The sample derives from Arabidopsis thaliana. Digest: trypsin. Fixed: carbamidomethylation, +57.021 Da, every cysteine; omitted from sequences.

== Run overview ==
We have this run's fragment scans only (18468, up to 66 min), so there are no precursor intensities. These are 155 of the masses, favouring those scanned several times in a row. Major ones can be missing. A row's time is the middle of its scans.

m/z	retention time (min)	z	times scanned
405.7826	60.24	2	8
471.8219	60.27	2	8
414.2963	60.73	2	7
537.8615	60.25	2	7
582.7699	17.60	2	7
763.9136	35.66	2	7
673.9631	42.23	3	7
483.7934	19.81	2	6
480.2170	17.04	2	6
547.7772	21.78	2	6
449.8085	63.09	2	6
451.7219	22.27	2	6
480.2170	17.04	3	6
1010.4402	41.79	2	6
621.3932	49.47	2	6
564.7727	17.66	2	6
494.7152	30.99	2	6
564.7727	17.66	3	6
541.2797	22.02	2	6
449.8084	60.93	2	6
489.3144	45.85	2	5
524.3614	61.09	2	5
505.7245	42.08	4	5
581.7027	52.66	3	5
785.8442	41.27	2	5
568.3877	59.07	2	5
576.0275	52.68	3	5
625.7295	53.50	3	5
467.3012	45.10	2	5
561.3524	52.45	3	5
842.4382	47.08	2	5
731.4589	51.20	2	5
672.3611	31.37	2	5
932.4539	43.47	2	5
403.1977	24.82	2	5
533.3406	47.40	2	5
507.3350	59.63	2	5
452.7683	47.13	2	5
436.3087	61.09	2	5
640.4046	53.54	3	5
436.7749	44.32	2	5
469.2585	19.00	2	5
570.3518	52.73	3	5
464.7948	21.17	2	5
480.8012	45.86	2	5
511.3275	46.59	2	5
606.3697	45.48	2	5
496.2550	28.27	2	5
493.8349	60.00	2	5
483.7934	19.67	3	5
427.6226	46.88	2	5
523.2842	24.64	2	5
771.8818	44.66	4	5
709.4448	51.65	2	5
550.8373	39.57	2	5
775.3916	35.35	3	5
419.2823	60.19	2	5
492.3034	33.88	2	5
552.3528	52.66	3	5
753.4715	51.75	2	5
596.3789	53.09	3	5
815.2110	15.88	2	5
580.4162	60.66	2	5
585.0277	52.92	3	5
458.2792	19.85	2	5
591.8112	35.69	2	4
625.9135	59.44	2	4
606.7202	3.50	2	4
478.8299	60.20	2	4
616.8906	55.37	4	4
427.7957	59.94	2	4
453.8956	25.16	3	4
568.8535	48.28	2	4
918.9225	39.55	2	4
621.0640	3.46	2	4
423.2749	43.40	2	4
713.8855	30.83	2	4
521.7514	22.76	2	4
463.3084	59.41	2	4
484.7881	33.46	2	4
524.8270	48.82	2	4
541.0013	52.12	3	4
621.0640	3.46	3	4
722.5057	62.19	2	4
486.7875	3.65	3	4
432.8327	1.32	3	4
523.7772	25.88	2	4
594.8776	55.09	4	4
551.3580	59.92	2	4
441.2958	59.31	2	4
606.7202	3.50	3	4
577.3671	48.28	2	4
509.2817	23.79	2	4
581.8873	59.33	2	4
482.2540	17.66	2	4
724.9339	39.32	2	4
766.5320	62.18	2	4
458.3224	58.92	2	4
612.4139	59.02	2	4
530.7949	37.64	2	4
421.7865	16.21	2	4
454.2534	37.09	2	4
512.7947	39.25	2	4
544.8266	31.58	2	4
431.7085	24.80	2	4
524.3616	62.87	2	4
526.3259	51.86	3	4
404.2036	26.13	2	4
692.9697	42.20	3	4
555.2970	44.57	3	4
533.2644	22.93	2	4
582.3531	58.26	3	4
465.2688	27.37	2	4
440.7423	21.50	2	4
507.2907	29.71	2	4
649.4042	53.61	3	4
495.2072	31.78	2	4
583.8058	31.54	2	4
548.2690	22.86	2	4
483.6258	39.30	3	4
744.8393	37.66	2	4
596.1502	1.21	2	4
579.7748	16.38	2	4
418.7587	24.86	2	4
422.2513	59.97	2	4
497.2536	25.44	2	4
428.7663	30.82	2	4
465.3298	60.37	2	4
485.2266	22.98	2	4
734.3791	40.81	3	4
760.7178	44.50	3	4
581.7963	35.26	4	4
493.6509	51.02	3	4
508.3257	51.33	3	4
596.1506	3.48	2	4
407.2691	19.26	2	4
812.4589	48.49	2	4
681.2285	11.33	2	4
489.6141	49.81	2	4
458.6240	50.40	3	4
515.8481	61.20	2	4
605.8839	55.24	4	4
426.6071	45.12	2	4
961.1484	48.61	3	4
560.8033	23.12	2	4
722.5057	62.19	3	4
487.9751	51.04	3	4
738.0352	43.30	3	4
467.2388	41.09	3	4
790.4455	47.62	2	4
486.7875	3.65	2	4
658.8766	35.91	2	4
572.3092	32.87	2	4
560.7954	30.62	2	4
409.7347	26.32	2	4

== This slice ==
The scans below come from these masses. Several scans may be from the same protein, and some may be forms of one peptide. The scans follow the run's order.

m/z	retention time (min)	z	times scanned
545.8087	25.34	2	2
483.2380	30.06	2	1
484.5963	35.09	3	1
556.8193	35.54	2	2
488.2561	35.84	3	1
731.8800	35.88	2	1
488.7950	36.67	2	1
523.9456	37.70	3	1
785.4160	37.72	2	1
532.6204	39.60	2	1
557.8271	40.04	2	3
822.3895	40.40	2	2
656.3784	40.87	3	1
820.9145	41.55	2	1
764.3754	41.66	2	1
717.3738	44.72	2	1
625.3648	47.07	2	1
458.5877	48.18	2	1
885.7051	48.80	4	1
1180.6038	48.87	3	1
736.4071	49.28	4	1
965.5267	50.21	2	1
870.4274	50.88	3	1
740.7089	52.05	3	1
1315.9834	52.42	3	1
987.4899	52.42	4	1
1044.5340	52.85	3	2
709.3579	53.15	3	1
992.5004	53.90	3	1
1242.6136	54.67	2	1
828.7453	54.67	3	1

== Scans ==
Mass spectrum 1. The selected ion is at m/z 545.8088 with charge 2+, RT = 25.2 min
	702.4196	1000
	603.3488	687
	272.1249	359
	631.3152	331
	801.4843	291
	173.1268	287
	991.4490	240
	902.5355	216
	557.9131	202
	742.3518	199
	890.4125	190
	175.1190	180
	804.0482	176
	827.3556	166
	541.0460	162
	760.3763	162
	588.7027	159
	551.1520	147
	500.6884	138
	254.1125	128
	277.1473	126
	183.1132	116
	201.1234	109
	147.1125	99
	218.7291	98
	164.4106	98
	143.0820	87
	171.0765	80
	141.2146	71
Annotation: 147.11 y1 | 171.08 b2-H2O | 183.11 internal-TV-H2O | 201.12 internal-TV | 272.12 b3-H2O | 603.35 y6 | 702.42 y7 | 801.48 y8 | 902.54 y9
Possible peptides:
  STTVVGANTLK 98%

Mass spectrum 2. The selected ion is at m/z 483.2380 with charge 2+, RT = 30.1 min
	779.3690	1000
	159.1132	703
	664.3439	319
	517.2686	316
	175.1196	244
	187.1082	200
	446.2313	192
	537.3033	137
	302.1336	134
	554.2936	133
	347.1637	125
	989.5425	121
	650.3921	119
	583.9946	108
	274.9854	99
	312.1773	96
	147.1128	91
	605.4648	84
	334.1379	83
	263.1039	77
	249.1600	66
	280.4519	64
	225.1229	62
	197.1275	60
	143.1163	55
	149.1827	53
Annotation: 159.11 a2 | 175.12 y1 | 187.11 b2 | 263.10 internal-DF | 302.13 b3 | 334.14 internal-DFA | 347.16 y3 | 446.23 y4 | 517.27 y5 | 664.34 y6 | 779.37 y7
Possible peptides:
  SVDFAVGDR 99%

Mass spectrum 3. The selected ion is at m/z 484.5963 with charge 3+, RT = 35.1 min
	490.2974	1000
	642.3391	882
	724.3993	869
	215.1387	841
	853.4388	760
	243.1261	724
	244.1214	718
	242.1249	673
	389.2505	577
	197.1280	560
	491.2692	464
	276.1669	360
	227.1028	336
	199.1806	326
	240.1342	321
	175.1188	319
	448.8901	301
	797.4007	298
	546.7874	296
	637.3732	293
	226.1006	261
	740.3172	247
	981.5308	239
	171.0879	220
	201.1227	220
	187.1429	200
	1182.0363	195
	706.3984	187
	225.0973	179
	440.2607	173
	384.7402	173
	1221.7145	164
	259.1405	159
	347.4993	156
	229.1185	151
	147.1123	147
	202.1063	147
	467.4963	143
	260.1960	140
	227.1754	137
Annotation: 175.12 y1 | 201.12 internal-VE-CO | 215.14 a2 | 229.12 internal-VE | 259.14 y2-NH3 | 276.17 y2 | 389.25 y3 | 490.30 y4 | 491.27 y8²⁺ | 546.79 y9-H2O²⁺ | 637.37 y5 | 724.40 y6 | 797.40 b7-H2O | 853.44 y7 | 981.53 y8
Possible peptides:
  EIVEKESFTLTR 99%

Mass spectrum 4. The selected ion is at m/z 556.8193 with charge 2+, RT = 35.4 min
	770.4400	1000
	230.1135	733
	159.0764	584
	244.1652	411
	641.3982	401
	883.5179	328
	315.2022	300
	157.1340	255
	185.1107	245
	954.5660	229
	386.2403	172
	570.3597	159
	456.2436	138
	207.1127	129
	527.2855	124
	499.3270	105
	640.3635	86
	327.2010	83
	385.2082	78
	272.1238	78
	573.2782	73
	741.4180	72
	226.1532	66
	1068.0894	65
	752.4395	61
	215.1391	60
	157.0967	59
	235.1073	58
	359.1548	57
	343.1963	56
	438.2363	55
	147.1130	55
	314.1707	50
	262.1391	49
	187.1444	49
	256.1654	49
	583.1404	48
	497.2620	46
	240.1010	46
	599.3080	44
Annotation: 147.11 y1 | 159.08 b2 | 226.15 y2-H2O | 230.11 b3 | 244.17 y2 | 256.17 internal-AAI | 272.12 internal-EAA | 314.17 internal-AIE | 315.20 y3 | 327.20 internal-AALA | 343.20 b4 | 385.21 internal-AAIE | 386.24 y4 | 499.33 y5 | 570.36 y6 | 641.40 y7 | 770.44 y8 | 883.52 y9 | 954.57 y10
Possible peptides:
  SAAIEAALAAPK 99%

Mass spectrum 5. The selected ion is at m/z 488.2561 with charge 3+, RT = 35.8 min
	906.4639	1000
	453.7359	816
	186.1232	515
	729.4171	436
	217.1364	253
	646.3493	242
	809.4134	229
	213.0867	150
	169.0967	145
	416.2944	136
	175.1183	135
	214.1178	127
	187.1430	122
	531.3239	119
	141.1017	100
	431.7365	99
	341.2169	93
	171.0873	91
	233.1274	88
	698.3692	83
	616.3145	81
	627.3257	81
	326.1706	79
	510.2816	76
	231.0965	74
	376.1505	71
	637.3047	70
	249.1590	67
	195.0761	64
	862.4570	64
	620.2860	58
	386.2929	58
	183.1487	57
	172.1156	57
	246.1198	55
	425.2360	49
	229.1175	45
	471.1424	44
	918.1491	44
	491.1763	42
Annotation: 175.12 y1 | 186.12 a2 | 213.09 internal-ET-H2O | 214.12 b2 | 229.12 internal-VE | 231.10 internal-ET | 376.15 internal-PYD | 416.29 y3 | 453.74 y7²⁺ | 491.18 internal-PYDD | 510.28 y8²⁺ | 531.32 y4 | 616.31 y10-H2O²⁺ | 646.35 y5 | 809.41 y6 | 906.46 y7
Possible peptides:
  NVETLPYDDLKR 99%

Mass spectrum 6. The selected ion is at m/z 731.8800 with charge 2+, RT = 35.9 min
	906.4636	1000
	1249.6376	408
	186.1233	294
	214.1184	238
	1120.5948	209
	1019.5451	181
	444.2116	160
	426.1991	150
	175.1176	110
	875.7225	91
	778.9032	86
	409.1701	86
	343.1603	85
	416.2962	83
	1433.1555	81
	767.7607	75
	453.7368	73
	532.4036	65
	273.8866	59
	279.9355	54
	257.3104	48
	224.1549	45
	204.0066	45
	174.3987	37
Same neutral mass as scan 5, in a different charge state and at about the same time. The peaks in common include scan 5's b2, y1, y3, y7 and y7²⁺.
Annotation: 175.12 y1 | 186.12 a2 | 214.12 b2 | 343.16 b3 | 416.30 y3 | 426.20 b4-H2O | 444.21 b4 | 453.74 y7²⁺ | 906.46 y7 | 1019.55 y8 | 1120.59 y9 | 1249.64 y10
Possible peptides:
  NVETLPYDDLKR 99%

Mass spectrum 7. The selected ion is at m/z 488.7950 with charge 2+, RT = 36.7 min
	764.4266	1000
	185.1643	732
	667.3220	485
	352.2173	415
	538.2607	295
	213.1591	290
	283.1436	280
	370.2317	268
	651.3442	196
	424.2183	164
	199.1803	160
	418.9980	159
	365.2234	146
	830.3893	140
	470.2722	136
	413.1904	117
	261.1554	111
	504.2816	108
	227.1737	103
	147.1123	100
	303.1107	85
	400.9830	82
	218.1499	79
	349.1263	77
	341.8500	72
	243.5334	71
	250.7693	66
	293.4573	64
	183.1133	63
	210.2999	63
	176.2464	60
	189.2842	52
Annotation: 147.11 y1 | 185.16 a2 | 199.18 internal-LL-CO | 213.16 b2 | 227.17 internal-LL | 261.16 y2 | 424.22 y3 | 504.28 internal-LLNY | 538.26 y4 | 651.34 y5 | 764.43 y6
Possible peptides:
  LVLLNYNK 99%

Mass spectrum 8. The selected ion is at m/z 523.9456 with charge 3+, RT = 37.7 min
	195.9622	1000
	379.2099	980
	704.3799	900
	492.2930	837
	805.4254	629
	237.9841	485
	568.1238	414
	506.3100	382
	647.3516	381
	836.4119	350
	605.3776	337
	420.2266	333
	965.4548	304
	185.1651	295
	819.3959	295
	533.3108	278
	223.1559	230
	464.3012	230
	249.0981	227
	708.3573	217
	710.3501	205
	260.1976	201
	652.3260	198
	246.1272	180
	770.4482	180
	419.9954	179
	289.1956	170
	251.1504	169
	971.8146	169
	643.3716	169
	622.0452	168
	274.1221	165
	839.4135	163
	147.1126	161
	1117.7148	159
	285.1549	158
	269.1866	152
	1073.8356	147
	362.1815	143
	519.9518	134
Annotation: 147.11 y1 | 223.16 internal-HI-CO | 246.13 internal-IC-CO | 251.15 internal-HI | 260.20 y2 | 274.12 internal-IC | 285.15 internal-GNL | 362.18 b3-NH3 | 379.21 b3 | 420.23 y3 | 464.30 a4 | 492.29 b4 | 533.31 y4 | 605.38 b5 | 647.35 y5 | 704.38 y6 | 805.43 y7 | 965.45 y8
Possible peptides:
  IQHIICTGNLCIK 99%

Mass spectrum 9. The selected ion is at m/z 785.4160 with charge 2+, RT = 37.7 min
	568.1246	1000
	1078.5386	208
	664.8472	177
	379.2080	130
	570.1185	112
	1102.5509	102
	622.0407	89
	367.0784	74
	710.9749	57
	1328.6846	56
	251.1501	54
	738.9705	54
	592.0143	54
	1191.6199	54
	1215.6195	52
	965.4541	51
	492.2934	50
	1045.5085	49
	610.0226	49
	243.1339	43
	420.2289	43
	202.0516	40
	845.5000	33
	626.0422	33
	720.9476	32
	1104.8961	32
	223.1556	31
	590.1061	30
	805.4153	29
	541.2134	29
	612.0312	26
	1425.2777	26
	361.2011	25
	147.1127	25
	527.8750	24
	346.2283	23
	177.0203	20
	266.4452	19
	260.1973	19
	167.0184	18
Same neutral mass as scan 8, in a different charge state and at about the same time. The peaks in common include scan 8's b3, b4, y1, y2, y3, y7 and y8.
Annotation: 147.11 y1 | 260.20 y2 | 361.20 b3-H2O | 379.21 b3 | 420.23 y3 | 492.29 b4 | 664.85 y11²⁺ | 805.42 y7 | 965.45 y8 | 1078.54 y9 | 1191.62 y10 | 1328.68 y11
Possible peptides:
  IQHIICTGNLCIK 99%

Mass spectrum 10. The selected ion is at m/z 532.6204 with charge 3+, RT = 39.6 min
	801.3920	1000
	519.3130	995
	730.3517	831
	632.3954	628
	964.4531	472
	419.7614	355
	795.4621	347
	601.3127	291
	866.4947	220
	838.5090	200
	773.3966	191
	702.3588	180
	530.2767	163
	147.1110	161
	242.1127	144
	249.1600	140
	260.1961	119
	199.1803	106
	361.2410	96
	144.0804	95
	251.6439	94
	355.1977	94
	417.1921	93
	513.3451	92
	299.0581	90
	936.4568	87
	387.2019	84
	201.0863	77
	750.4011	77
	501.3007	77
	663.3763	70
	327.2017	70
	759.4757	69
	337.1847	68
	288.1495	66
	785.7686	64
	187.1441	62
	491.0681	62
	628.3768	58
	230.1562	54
Annotation: 147.11 y1 | 201.09 internal-AE | 251.64 y5-NH3²⁺ | 260.20 y2 | 288.15 b2 | 361.24 y3 | 417.19 b3 | 501.30 y5-H2O | 519.31 y5 | 530.28 b4 | 601.31 b5 | 632.40 y6 | 702.36 a6 | 730.35 b6 | 773.40 a7 | 795.46 y7 | 801.39 b7 | 866.49 y8 | 936.46 a8 | 964.45 b8
Possible peptides:
  MREIAEAYLGTTIK 99%

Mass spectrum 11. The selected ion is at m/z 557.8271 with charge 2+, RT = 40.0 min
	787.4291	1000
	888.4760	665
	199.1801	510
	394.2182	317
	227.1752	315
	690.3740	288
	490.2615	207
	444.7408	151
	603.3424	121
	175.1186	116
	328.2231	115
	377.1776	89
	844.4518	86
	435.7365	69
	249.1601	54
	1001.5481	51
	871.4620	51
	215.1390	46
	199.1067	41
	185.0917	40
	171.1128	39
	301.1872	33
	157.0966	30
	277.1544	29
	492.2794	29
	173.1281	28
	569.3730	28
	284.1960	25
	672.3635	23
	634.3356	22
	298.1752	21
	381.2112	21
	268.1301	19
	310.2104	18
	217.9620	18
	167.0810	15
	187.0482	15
Annotation: 157.10 internal-PS-CO | 167.08 internal-PS-H2O | 171.11 internal-TP-CO | 175.12 y1 | 185.09 internal-PS | 199.11 internal-TP | 199.18 a2 | 215.14 internal-IT | 227.18 b2 | 298.18 internal-PSI | 310.21 b3-H2O | 328.22 b3 | 377.18 y3 | 394.22 y7²⁺ | 435.74 y8-H2O²⁺ | 444.74 y8²⁺ | 490.26 y4 | 492.28 y9-H2O²⁺ | 603.34 y5 | 672.36 y6-H2O | 690.37 y6 | 787.43 y7 | 888.48 y8
Possible peptides:
  LITPSILSDR 99%

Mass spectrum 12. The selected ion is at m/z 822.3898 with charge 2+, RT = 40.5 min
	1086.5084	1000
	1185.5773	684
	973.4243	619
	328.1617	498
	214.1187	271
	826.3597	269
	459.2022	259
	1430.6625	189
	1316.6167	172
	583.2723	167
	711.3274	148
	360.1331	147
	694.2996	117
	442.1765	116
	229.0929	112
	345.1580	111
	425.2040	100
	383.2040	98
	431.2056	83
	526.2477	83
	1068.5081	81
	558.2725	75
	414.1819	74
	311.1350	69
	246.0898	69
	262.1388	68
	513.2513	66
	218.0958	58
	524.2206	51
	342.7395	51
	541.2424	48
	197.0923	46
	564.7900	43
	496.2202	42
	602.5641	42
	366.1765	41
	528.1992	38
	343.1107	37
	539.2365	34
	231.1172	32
Annotation: 197.09 b2-NH3 | 214.12 b2 | 218.10 internal-NM-CO | 229.09 internal-NN | 231.12 internal-MV | 246.09 internal-NM | 262.14 y2 | 311.14 b3-NH3 | 328.16 b3 | 345.16 internal-NMV | 360.13 internal-NNM | 425.20 y3 | 431.21 a4 | 442.18 b4-NH3 | 459.20 b4 | 526.25 y4 | 541.24 b5-NH3 | 558.27 b5 | 583.27 y5 | 694.30 y6-NH3 | 711.33 y6 | 826.36 y7 | 973.42 y8 | 1068.51 y9-H2O | 1086.51 y9 | 1185.58 y10 | 1316.62 y11 | 1430.66 y12
Possible peptides:
  VNNMVLFDQGTYDK 99%

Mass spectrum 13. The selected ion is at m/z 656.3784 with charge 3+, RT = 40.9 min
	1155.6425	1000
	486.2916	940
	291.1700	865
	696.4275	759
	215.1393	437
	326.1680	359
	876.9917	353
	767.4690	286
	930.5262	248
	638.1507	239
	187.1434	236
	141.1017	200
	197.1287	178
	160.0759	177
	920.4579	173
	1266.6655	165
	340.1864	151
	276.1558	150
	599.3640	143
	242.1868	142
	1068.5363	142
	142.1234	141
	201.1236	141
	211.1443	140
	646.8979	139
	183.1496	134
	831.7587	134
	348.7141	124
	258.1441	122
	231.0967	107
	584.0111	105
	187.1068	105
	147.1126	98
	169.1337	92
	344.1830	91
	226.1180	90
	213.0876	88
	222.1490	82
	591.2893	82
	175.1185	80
Annotation: 147.11 y1 | 183.15 internal-PL-CO | 187.14 a2 | 197.13 b2-H2O | 211.14 internal-PL | 213.09 internal-TE-H2O | 215.14 b2 | 226.12 internal-QP | 231.10 internal-TE | 242.19 internal-LK | 258.14 y2-H2O | 276.16 y2 | 326.17 b3-H2O | 340.19 internal-PIE | 344.18 b3 | 348.71 y6²⁺ | 486.29 y4 | 696.43 y6 | 767.47 y7 | 876.99 y15²⁺ | 930.53 y8 | 1155.64 y10 | 1266.67 y11-NH3
Possible peptides:
  LTEVLKQPQYAPLPIEK 99%

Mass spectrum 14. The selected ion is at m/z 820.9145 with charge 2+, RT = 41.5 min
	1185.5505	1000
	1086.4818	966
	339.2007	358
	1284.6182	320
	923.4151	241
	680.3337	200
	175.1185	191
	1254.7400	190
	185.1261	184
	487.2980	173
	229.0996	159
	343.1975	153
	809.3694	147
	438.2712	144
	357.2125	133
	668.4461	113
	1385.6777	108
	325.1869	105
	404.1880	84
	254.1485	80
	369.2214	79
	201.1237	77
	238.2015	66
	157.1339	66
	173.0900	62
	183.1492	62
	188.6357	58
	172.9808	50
Annotation: 157.13 a2 | 173.09 internal-AT | 175.12 y1 | 185.13 b2 | 201.12 internal-TV | 339.20 b4-H2O | 343.20 internal-AATV | 357.21 b4 | 404.19 y3 | 438.27 b5-H2O | 680.33 y5 | 809.37 y6 | 923.42 y7 | 1086.48 y8 | 1185.55 y9 | 1284.62 y10 | 1385.68 y11
Possible peptides:
  IAATVVYNEYINDR 99%

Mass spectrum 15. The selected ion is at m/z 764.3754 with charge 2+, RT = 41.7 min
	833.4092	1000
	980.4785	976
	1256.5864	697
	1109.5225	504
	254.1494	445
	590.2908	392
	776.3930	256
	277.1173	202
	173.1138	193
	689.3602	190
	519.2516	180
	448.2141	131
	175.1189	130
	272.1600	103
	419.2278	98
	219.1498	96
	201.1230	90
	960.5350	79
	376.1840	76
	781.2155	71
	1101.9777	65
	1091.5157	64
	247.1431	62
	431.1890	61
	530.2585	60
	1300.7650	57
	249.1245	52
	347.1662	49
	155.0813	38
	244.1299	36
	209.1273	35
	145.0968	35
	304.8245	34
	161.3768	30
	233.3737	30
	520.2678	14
Annotation: 145.10 a2 | 155.08 b2-H2O | 175.12 y1 | 201.12 internal-TV | 219.15 internal-VF-CO | 244.13 internal-GSV | 247.14 internal-VF | 249.12 internal-FE-CO | 254.15 b3-H2O | 272.16 b3 | 277.12 internal-FE | 347.17 y3 | 376.18 internal-VFE | 419.23 b4 | 431.19 y4-NH3 | 448.21 y4 | 519.25 y5 | 530.26 b5-H2O | 590.29 y6 | 689.36 y7 | 776.39 y8 | 833.41 y9 | 980.48 y10 | 1091.52 y11-H2O | 1109.52 y11 | 1256.59 y12
Possible peptides:
  ATVFEFGSVAATGDR 99%

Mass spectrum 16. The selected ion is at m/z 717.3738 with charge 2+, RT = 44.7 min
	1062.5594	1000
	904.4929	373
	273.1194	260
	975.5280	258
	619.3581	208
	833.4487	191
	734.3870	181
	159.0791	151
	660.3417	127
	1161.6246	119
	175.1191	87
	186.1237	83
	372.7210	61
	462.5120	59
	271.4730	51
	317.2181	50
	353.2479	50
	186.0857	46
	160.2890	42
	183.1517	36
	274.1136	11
Annotation: 159.08 b2 | 175.12 y1 | 186.09 internal-AN | 273.12 b3 | 619.36 y5 | 734.39 y6 | 833.45 y7 | 904.49 y8 | 975.53 y9 | 1062.56 y10 | 1161.62 y11
Possible peptides:
  SANVSAAVDSMLLR 99%

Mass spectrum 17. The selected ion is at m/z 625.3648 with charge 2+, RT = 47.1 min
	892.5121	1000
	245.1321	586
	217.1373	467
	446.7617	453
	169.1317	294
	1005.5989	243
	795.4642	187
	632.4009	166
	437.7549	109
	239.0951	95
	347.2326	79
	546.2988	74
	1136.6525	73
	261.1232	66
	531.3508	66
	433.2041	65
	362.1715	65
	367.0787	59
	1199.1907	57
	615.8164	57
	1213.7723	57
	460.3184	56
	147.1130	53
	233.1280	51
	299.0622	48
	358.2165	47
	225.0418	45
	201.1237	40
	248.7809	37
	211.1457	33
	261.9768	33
Annotation: 147.11 y1 | 201.12 internal-LS | 211.15 internal-LP | 217.14 a2 | 233.13 internal-PY-CO | 245.13 b2 | 261.12 internal-PY | 347.23 y3 | 358.22 b3 | 362.17 internal-PYT | 437.75 y8-H2O²⁺ | 446.76 y8²⁺ | 460.32 y4 | 531.35 y5 | 632.40 y6 | 795.46 y7 | 892.51 y8 | 1005.60 y9 | 1136.65 y10
Possible peptides:
  LMLPYTALSLK 99%

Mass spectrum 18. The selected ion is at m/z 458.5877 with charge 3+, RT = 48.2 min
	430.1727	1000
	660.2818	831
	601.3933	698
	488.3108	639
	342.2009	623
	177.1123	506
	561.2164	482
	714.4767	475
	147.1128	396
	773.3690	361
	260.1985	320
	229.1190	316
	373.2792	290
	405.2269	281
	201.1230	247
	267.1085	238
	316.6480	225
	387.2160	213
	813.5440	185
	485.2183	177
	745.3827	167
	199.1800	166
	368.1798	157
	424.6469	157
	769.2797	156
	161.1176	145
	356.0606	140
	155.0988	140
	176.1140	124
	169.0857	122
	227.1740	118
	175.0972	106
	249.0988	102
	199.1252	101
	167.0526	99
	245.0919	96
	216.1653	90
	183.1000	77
Annotation: 147.11 y1 | 199.18 internal-LL-CO | 201.12 internal-LD-CO | 227.17 internal-LL | 229.12 internal-LD | 249.10 internal-EH-H2O | 260.20 y2 | 267.11 internal-EH | 342.20 internal-LLD | 373.28 y3 | 430.17 b3 | 488.31 y4 | 561.22 b4 | 601.39 y5 | 660.28 b5 | 714.48 y6 | 773.37 b6 | 813.54 y7
Possible peptides:
  YEHMVLLDLIK 99%

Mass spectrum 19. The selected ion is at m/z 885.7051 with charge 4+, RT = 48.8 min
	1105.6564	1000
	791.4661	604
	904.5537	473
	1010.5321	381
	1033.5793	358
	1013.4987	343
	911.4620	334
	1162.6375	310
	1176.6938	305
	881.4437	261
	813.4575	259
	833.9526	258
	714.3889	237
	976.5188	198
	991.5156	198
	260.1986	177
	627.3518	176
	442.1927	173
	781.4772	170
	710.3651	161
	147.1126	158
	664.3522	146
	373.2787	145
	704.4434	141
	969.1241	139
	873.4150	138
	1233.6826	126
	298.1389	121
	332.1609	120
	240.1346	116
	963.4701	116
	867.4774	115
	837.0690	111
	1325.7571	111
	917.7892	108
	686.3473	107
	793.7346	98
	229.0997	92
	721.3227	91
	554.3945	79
Annotation: 147.11 y1 | 229.10 internal-PM | 260.20 y2 | 298.14 internal-PAE | 332.16 internal-SMI | 373.28 y3 | 442.19 b5 | 704.44 y6 | 791.47 y7 | 881.44 p-NH3⁴⁺ | 904.55 y8 | 911.46 b9 | 1010.53 b10 | 1013.50 y18²⁺ | 1033.58 y9 | 1162.64 y10 | 1233.68 y11
Possible peptides:
  SGPAEKPMIVVNYKGEDKEFSAEEISSMILIK 90%

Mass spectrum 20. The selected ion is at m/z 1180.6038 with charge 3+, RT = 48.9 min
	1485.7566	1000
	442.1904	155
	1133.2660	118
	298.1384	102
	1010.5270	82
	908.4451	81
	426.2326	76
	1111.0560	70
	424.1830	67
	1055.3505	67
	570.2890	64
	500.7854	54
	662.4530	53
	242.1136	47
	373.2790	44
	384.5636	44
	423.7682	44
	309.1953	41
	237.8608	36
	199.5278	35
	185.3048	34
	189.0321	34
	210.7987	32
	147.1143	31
The same neutral mass as scan 19, in a different charge state and at about the same time. Shared peaks include that scan's b5, b10, y1 and y3.
Annotation: 147.11 y1 | 242.11 b3 | 298.14 internal-PAE | 373.28 y3 | 424.18 b5-H2O | 426.23 internal-PAEK | 442.19 b5 | 570.29 b6 | 908.45 b17²⁺ | 1010.53 b10 | 1485.76 y26²⁺
Possible peptides:
  SGPAEKPMIVVNYKGEDKEFSAEEISSMILIK 60%

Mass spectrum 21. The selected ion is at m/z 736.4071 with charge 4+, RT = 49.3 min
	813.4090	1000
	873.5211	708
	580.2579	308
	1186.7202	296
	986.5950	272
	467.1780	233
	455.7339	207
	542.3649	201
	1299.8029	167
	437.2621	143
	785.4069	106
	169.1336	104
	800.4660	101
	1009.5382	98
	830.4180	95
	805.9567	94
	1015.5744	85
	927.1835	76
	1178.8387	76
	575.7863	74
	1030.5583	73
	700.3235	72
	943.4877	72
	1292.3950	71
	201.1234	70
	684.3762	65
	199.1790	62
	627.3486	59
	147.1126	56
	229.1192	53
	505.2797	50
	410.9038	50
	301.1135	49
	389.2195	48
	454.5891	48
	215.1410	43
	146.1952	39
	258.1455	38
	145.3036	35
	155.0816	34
Annotation: 147.11 y1 | 155.08 internal-PG | 199.18 a2 | 201.12 internal-TV | 215.14 internal-IT | 301.11 internal-NDA | 437.26 y8²⁺ | 455.73 b8²⁺ | 542.36 y5 | 627.35 b5 | 813.41 b7 | 873.52 y8 | 986.60 y9 | 1009.54 b9 | 1186.72 y11 | 1299.80 y12
Possible peptides:
  ILREDGEPVGYNDALITVLPSFPGIKK as its M+1 isotope 90%

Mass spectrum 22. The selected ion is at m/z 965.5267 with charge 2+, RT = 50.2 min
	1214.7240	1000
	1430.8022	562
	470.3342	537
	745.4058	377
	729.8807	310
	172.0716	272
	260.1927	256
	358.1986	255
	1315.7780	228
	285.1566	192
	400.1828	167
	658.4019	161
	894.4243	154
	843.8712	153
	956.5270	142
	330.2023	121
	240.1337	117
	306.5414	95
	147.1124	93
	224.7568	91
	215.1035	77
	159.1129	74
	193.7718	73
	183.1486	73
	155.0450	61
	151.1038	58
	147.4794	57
Annotation: 147.11 y1 | 155.05 b2-NH3 | 172.07 b2 | 215.10 internal-DV | 260.19 y2 | 285.16 b3 | 400.18 b4 | 470.33 y4 | 658.40 y12²⁺ | 956.53 p-NH3²⁺ | 1214.72 y11 | 1315.78 y12 | 1430.80 y13
Possible peptides:
  GNIDVDTPFGAMKLPIIK as its M+1 isotope 99%

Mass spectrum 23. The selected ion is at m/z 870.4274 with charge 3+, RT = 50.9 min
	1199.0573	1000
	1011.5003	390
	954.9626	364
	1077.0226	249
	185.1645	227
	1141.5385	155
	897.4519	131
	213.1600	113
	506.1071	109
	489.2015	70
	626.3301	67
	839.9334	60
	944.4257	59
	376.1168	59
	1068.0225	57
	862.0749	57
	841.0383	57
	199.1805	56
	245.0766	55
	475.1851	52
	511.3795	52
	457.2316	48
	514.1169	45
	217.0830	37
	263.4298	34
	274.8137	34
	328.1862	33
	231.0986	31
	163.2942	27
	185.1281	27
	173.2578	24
Annotation: 185.16 a2 | 213.16 b2 | 217.08 internal-DT | 245.08 internal-DE | 328.19 b3 | 376.12 internal-DEM | 457.23 b4 | 475.19 internal-VDEM | 489.20 internal-DEML | 839.93 y14²⁺ | 897.45 y15²⁺ | 954.96 y16²⁺ | 1011.50 y17²⁺ | 1068.02 y18-H2O²⁺ | 1077.02 y18²⁺ | 1141.54 y19²⁺ | 1199.06 y20²⁺
Possible peptides:
  IVDEMLDDDTVRVSEELQEFVK 90%

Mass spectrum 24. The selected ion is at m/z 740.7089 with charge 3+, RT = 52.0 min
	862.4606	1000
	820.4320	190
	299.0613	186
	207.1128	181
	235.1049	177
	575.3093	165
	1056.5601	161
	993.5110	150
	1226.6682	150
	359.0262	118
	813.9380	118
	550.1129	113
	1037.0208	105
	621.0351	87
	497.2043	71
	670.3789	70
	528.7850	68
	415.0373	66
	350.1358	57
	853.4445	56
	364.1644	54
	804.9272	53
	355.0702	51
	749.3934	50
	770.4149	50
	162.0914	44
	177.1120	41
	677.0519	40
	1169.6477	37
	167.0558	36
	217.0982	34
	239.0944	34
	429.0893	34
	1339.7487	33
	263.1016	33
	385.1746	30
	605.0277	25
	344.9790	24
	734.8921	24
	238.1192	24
Annotation: 207.11 a2 | 217.10 b2-H2O | 235.10 b2 | 263.10 internal-FD | 350.14 internal-SFD | 364.16 b3-H2O | 497.20 b4 | 528.79 y9²⁺ | 670.38 y12²⁺ | 734.89 y13²⁺ | 749.39 y6 | 770.41 y14²⁺ | 804.93 y15-H2O²⁺ | 813.94 y15²⁺ | 820.43 y7 | 853.44 y16-H2O²⁺ | 862.46 y16²⁺ | 993.51 y18²⁺ | 1037.02 y19²⁺ | 1056.56 y9 | 1169.65 y10 | 1226.67 y11 | 1339.75 y12
Possible peptides:
  FSFDPSAELGLHVASCLLTR 99%

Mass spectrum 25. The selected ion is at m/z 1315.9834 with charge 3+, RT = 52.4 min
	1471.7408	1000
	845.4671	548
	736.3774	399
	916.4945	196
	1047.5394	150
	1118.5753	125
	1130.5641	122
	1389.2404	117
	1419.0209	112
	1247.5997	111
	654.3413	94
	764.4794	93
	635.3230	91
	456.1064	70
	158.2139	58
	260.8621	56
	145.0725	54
Annotation: 635.32 y7 | 736.38 y15²⁺ | 845.47 y9 | 916.49 y10 | 1047.54 y11 | 1118.58 y12 | 1130.56 b10 | 1471.74 y15
Possible peptides:
  VDKETLEMLASLGMSDTPGISAVEPQQAMAPIAAFGGGR 60%

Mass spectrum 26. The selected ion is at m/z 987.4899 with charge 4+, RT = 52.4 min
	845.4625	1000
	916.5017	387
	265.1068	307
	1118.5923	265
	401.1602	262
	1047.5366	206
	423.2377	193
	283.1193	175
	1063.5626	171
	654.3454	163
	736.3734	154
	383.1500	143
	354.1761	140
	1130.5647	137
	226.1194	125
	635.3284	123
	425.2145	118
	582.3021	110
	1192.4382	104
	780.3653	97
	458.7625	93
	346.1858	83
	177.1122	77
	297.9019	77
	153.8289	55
Annotation: 226.12 internal-PQ | 346.19 y4 | 354.18 internal-PQQ | 423.24 y9²⁺ | 425.21 internal-PQQA | 458.76 y10²⁺ | 635.33 y7 | 736.37 y15²⁺ | 845.46 y9 | 916.50 y10 | 1047.54 y11 | 1118.59 y12 | 1130.56 b10
Possible peptides:
  VDKETLEMLASLGMSDTPGISAVEPQQAMAPIAAFGGGR as its M+1 isotope 60%

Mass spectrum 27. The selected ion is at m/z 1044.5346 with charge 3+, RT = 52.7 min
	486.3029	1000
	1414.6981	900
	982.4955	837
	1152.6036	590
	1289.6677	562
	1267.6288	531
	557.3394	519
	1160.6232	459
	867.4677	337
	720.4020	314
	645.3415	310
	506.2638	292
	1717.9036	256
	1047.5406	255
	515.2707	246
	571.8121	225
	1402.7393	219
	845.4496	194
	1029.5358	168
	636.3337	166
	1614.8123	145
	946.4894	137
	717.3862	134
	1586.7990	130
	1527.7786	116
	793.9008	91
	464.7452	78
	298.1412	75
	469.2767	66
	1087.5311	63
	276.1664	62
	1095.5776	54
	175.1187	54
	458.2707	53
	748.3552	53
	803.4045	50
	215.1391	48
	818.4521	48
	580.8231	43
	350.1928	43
Annotation: 175.12 y1 | 215.14 internal-TL | 276.17 y2 | 350.19 b7-H2O²⁺ | 458.27 b4 | 464.75 b9-H2O²⁺ | 469.28 y4-NH3 | 486.30 y4 | 515.27 b10-H2O²⁺ | 557.34 y5 | 571.81 b11-H2O²⁺ | 636.33 b12-H2O²⁺ | 645.34 b12²⁺ | 717.39 b7 | 720.40 y6 | 793.90 b15-H2O²⁺ | 845.45 b8 | 867.47 y7 | 946.49 b9 | 982.50 y8 | 1029.54 b10-H2O | 1047.54 b10 | 1095.58 y9 | 1152.60 y10 | 1160.62 b11 | 1267.63 y11 | 1289.67 b12 | 1402.74 b13 | 1414.70 y12 | 1527.78 y13 | 1586.80 b15-H2O | 1614.81 y14 | 1717.90 b16
Possible peptides:
  RTLSSTAQTTIEIDSLFDGIDFYAPITR 99%

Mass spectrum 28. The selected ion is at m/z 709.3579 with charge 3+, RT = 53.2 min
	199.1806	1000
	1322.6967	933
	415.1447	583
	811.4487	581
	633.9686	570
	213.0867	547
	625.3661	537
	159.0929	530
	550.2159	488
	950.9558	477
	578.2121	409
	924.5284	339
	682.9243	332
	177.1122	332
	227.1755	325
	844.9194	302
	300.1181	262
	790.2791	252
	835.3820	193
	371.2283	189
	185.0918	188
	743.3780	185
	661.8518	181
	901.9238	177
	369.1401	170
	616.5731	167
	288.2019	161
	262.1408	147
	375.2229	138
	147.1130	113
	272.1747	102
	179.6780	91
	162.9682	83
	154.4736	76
Annotation: 147.11 y1 | 159.09 Imm-W | 185.09 internal-PD-CO | 199.18 a2 | 213.09 internal-PD | 227.18 b2 | 262.14 y2 | 300.12 internal-PDS | 375.22 y3 | 415.14 internal-PDSD | 578.21 internal-PDSDY | 625.37 y5 | 633.97 y15³⁺ | 661.85 y10²⁺ | 743.38 y11²⁺ | 811.45 y6 | 901.92 y14²⁺ | 924.53 y7 | 1322.70 y10
Possible peptides:
  ILPDSDYPDWLWHLLDK 99%

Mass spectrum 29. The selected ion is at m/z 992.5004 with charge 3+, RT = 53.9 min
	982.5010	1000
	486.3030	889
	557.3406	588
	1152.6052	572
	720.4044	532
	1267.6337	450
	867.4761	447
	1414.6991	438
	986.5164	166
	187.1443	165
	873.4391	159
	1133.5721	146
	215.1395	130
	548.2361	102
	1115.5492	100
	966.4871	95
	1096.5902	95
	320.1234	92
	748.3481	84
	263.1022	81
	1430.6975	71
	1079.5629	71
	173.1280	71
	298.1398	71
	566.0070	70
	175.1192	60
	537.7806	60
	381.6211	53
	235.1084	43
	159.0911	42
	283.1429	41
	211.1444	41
Compared with scan 27, this peptide measures about 156.10 Da lighter. Recurring here: that scan's y4, y5, y6, y7, y8, y10, y11 and y12. Shifted by that mass: that scan's b12 to 1133.57 (b11 here).
Annotation: 175.12 y1 | 187.14 a2 | 211.14 internal-PI | 215.14 b2 | 235.11 internal-YA | 263.10 internal-FD | 320.12 internal-FDG | 486.30 y4 | 557.34 y5 | 720.40 y6 | 867.48 y7 | 873.44 b9-H2O | 982.50 y8 | 1115.55 b11-H2O | 1133.57 b11 | 1152.61 y10 | 1267.63 y11 | 1414.70 y12 | 1430.70 b14-H2O
Possible peptides:
  TLSSTAQTTIEIDSLFDGIDFYAPITR 90%

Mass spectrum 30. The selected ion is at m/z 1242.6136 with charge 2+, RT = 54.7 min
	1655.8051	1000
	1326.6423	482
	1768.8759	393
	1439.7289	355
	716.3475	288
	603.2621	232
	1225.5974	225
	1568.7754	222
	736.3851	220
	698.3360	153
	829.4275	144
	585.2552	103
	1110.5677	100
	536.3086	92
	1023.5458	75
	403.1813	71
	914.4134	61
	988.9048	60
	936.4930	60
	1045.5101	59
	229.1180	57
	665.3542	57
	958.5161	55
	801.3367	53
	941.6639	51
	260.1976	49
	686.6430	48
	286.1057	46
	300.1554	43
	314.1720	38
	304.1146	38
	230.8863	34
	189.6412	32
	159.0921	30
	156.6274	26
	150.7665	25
Annotation: 229.12 internal-EV | 260.20 y2 | 286.11 b3-H2O | 300.16 internal-VEA | 304.11 b3 | 314.17 internal-EAL | 403.18 b4 | 536.31 y4 | 585.26 b6-H2O | 603.26 b6 | 665.35 y5 | 698.34 b7-H2O | 716.35 b7 | 736.39 y6 | 829.43 b8 | 1023.55 y9 | 1045.51 b10 | 1110.57 y10 | 1225.60 y11 | 1326.64 y12 | 1439.73 y13 | 1568.78 y14 | 1655.81 y15 | 1768.88 y16
Possible peptides:
  SSEVEALISEITDSSSIAEFELK 99%

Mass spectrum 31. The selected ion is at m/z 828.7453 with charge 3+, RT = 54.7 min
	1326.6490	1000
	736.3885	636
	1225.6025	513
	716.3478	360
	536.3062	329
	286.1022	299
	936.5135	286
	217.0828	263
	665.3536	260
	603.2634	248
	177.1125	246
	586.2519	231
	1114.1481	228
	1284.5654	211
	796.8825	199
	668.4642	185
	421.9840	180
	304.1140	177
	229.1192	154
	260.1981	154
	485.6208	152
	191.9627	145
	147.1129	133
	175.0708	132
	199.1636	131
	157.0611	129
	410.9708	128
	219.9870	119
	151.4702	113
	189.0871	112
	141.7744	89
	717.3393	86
The same neutral mass as scan 30, in a different charge state and at about the same time. Recurring here: scan 30's b6, b7, y2, y4, y5, y6, y11 and y12.
Annotation: 147.11 y1 | 157.06 b2-H2O | 175.07 b2 | 189.09 internal-SE-CO | 217.08 internal-SE | 229.12 internal-EV | 260.20 y2 | 286.10 b3-H2O | 304.11 b3 | 536.31 y4 | 603.26 b6 | 665.35 y5 | 716.35 b7 | 736.39 y6 | 936.51 y8 | 1225.60 y11 | 1326.65 y12
Possible peptides:
  SSEVEALISEITDSSSIAEFELK 99%

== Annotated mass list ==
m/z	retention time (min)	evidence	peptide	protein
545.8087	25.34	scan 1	STTVVGANTLK	Large ribosomal subunit protein mL54 (A0A654F383)
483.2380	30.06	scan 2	SVDFAVGDR	TIF3I1
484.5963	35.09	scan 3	EIVEKESFTLTR	hypothetical protein (A0A178WNP1)
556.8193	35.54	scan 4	SAAIEAALAAPK	hypothetical protein (A0A178WNP1)
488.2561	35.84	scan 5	NVETLPYDDLKR	Large ribosomal subunit protein mL54 (A0A654F383)
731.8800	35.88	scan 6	NVETLPYDDLKR	Large ribosomal subunit protein mL54 (A0A654F383)
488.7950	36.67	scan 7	LVLLNYNK	PPAN
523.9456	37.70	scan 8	IQHIICTGNLCIK	VPS29
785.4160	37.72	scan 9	IQHIICTGNLCIK	VPS29
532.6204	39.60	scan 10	MREIAEAYLGTTIK	HSP70-3
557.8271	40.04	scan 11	LITPSILSDR	RPS25B (or a close relative)
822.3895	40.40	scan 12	VNNMVLFDQGTYDK	RPS25B
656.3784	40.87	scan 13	LTEVLKQPQYAPLPIEK	ATPA
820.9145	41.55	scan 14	IAATVVYNEYINDR	KIN17
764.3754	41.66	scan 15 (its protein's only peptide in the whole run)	ATVFEFGSVAATGDR	hypothetical protein (A0A7G2EYR4) (rests on one peptide)
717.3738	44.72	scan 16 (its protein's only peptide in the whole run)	SANVSAAVDSMLLR	F4D11.190 (rests on one peptide)
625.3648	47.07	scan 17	LMLPYTALSLK	PPAN
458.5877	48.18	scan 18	YEHMVLLDLIK	EMB514
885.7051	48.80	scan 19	SGPAEKPMIVVNYKGEDKEFSAEEISSMILIK	HSP70-3
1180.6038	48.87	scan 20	SGPAEKPMIVVNYKGEDKEFSAEEISSMILIK (uncertain)	HSP70-3, if the peptide is right
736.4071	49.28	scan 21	ILREDGEPVGYNDALITVLPSFPGIKK as its M+1 isotope	BLP1
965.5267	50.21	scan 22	GNIDVDTPFGAMKLPIIK as its M+1 isotope	hypothetical protein (A0A7G2EKA0)
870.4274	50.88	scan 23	IVDEMLDDDTVRVSEELQEFVK	EMB1796
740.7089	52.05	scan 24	FSFDPSAELGLHVASCLLTR	CBR2
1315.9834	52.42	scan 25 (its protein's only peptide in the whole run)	VDKETLEMLASLGMSDTPGISAVEPQQAMAPIAAFGGGR (uncertain)	RPS17D, if the peptide is right (rests on one peptide)
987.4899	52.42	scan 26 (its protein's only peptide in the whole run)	VDKETLEMLASLGMSDTPGISAVEPQQAMAPIAAFGGGR as its M+1 isotope (uncertain)	RPS17D, if the peptide is right (rests on one peptide)
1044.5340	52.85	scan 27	RTLSSTAQTTIEIDSLFDGIDFYAPITR	HSP70-3
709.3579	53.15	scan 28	ILPDSDYPDWLWHLLDK	Large ribosomal subunit protein mL54 (A0A654F383)
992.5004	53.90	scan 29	TLSSTAQTTIEIDSLFDGIDFYAPITR	HSP70-3
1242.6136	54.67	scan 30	SSEVEALISEITDSSSIAEFELK	BLP1
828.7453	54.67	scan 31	SSEVEALISEITDSSSIAEFELK	BLP1

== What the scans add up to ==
- Scans 1, 5, 6 and 28: 3 peptides of Large ribosomal subunit protein mL54 (AN1_LOCUS11437, A0A654F383). These scans cover residues 51-61, 68-84 and 95-106 of its 126 residues.
- Scans 3 and 4: 2 peptides of hypothetical protein (At1g30880, A0A178WNP1). These scans cover residues 19-30 and 35-46 of its 120 residues.
- Scans 7 and 17: 2 peptides of Peter Pan-like protein (PPAN, Q9ASU7). These scans cover residues 58-68 and 185-192 of its 345 residues.
- Scans 10, 19, 27 and 29: 4 peptides of Heat shock 70 kDa protein 3 (HSP70-3, O65719). These scans cover residues 99-144 and 278-305 of its 649 residues. Scan 20 may belong here too.
- Scans 11 and 12: 2 peptides of Small ribosomal subunit protein eS25y (RPS25B, Q9SIK2). These scans cover residues 37-50 and 60-69 of its 108 residues. 1 of the peptides could also come from a close relative.
- Scans 21, 30 and 31: 2 peptides of Is a member of the PF|00364 Biotin-requiring enzymes family (BLP1, Q8VZ68). These scans cover residues 91-113 and 246-272 of its 274 residues.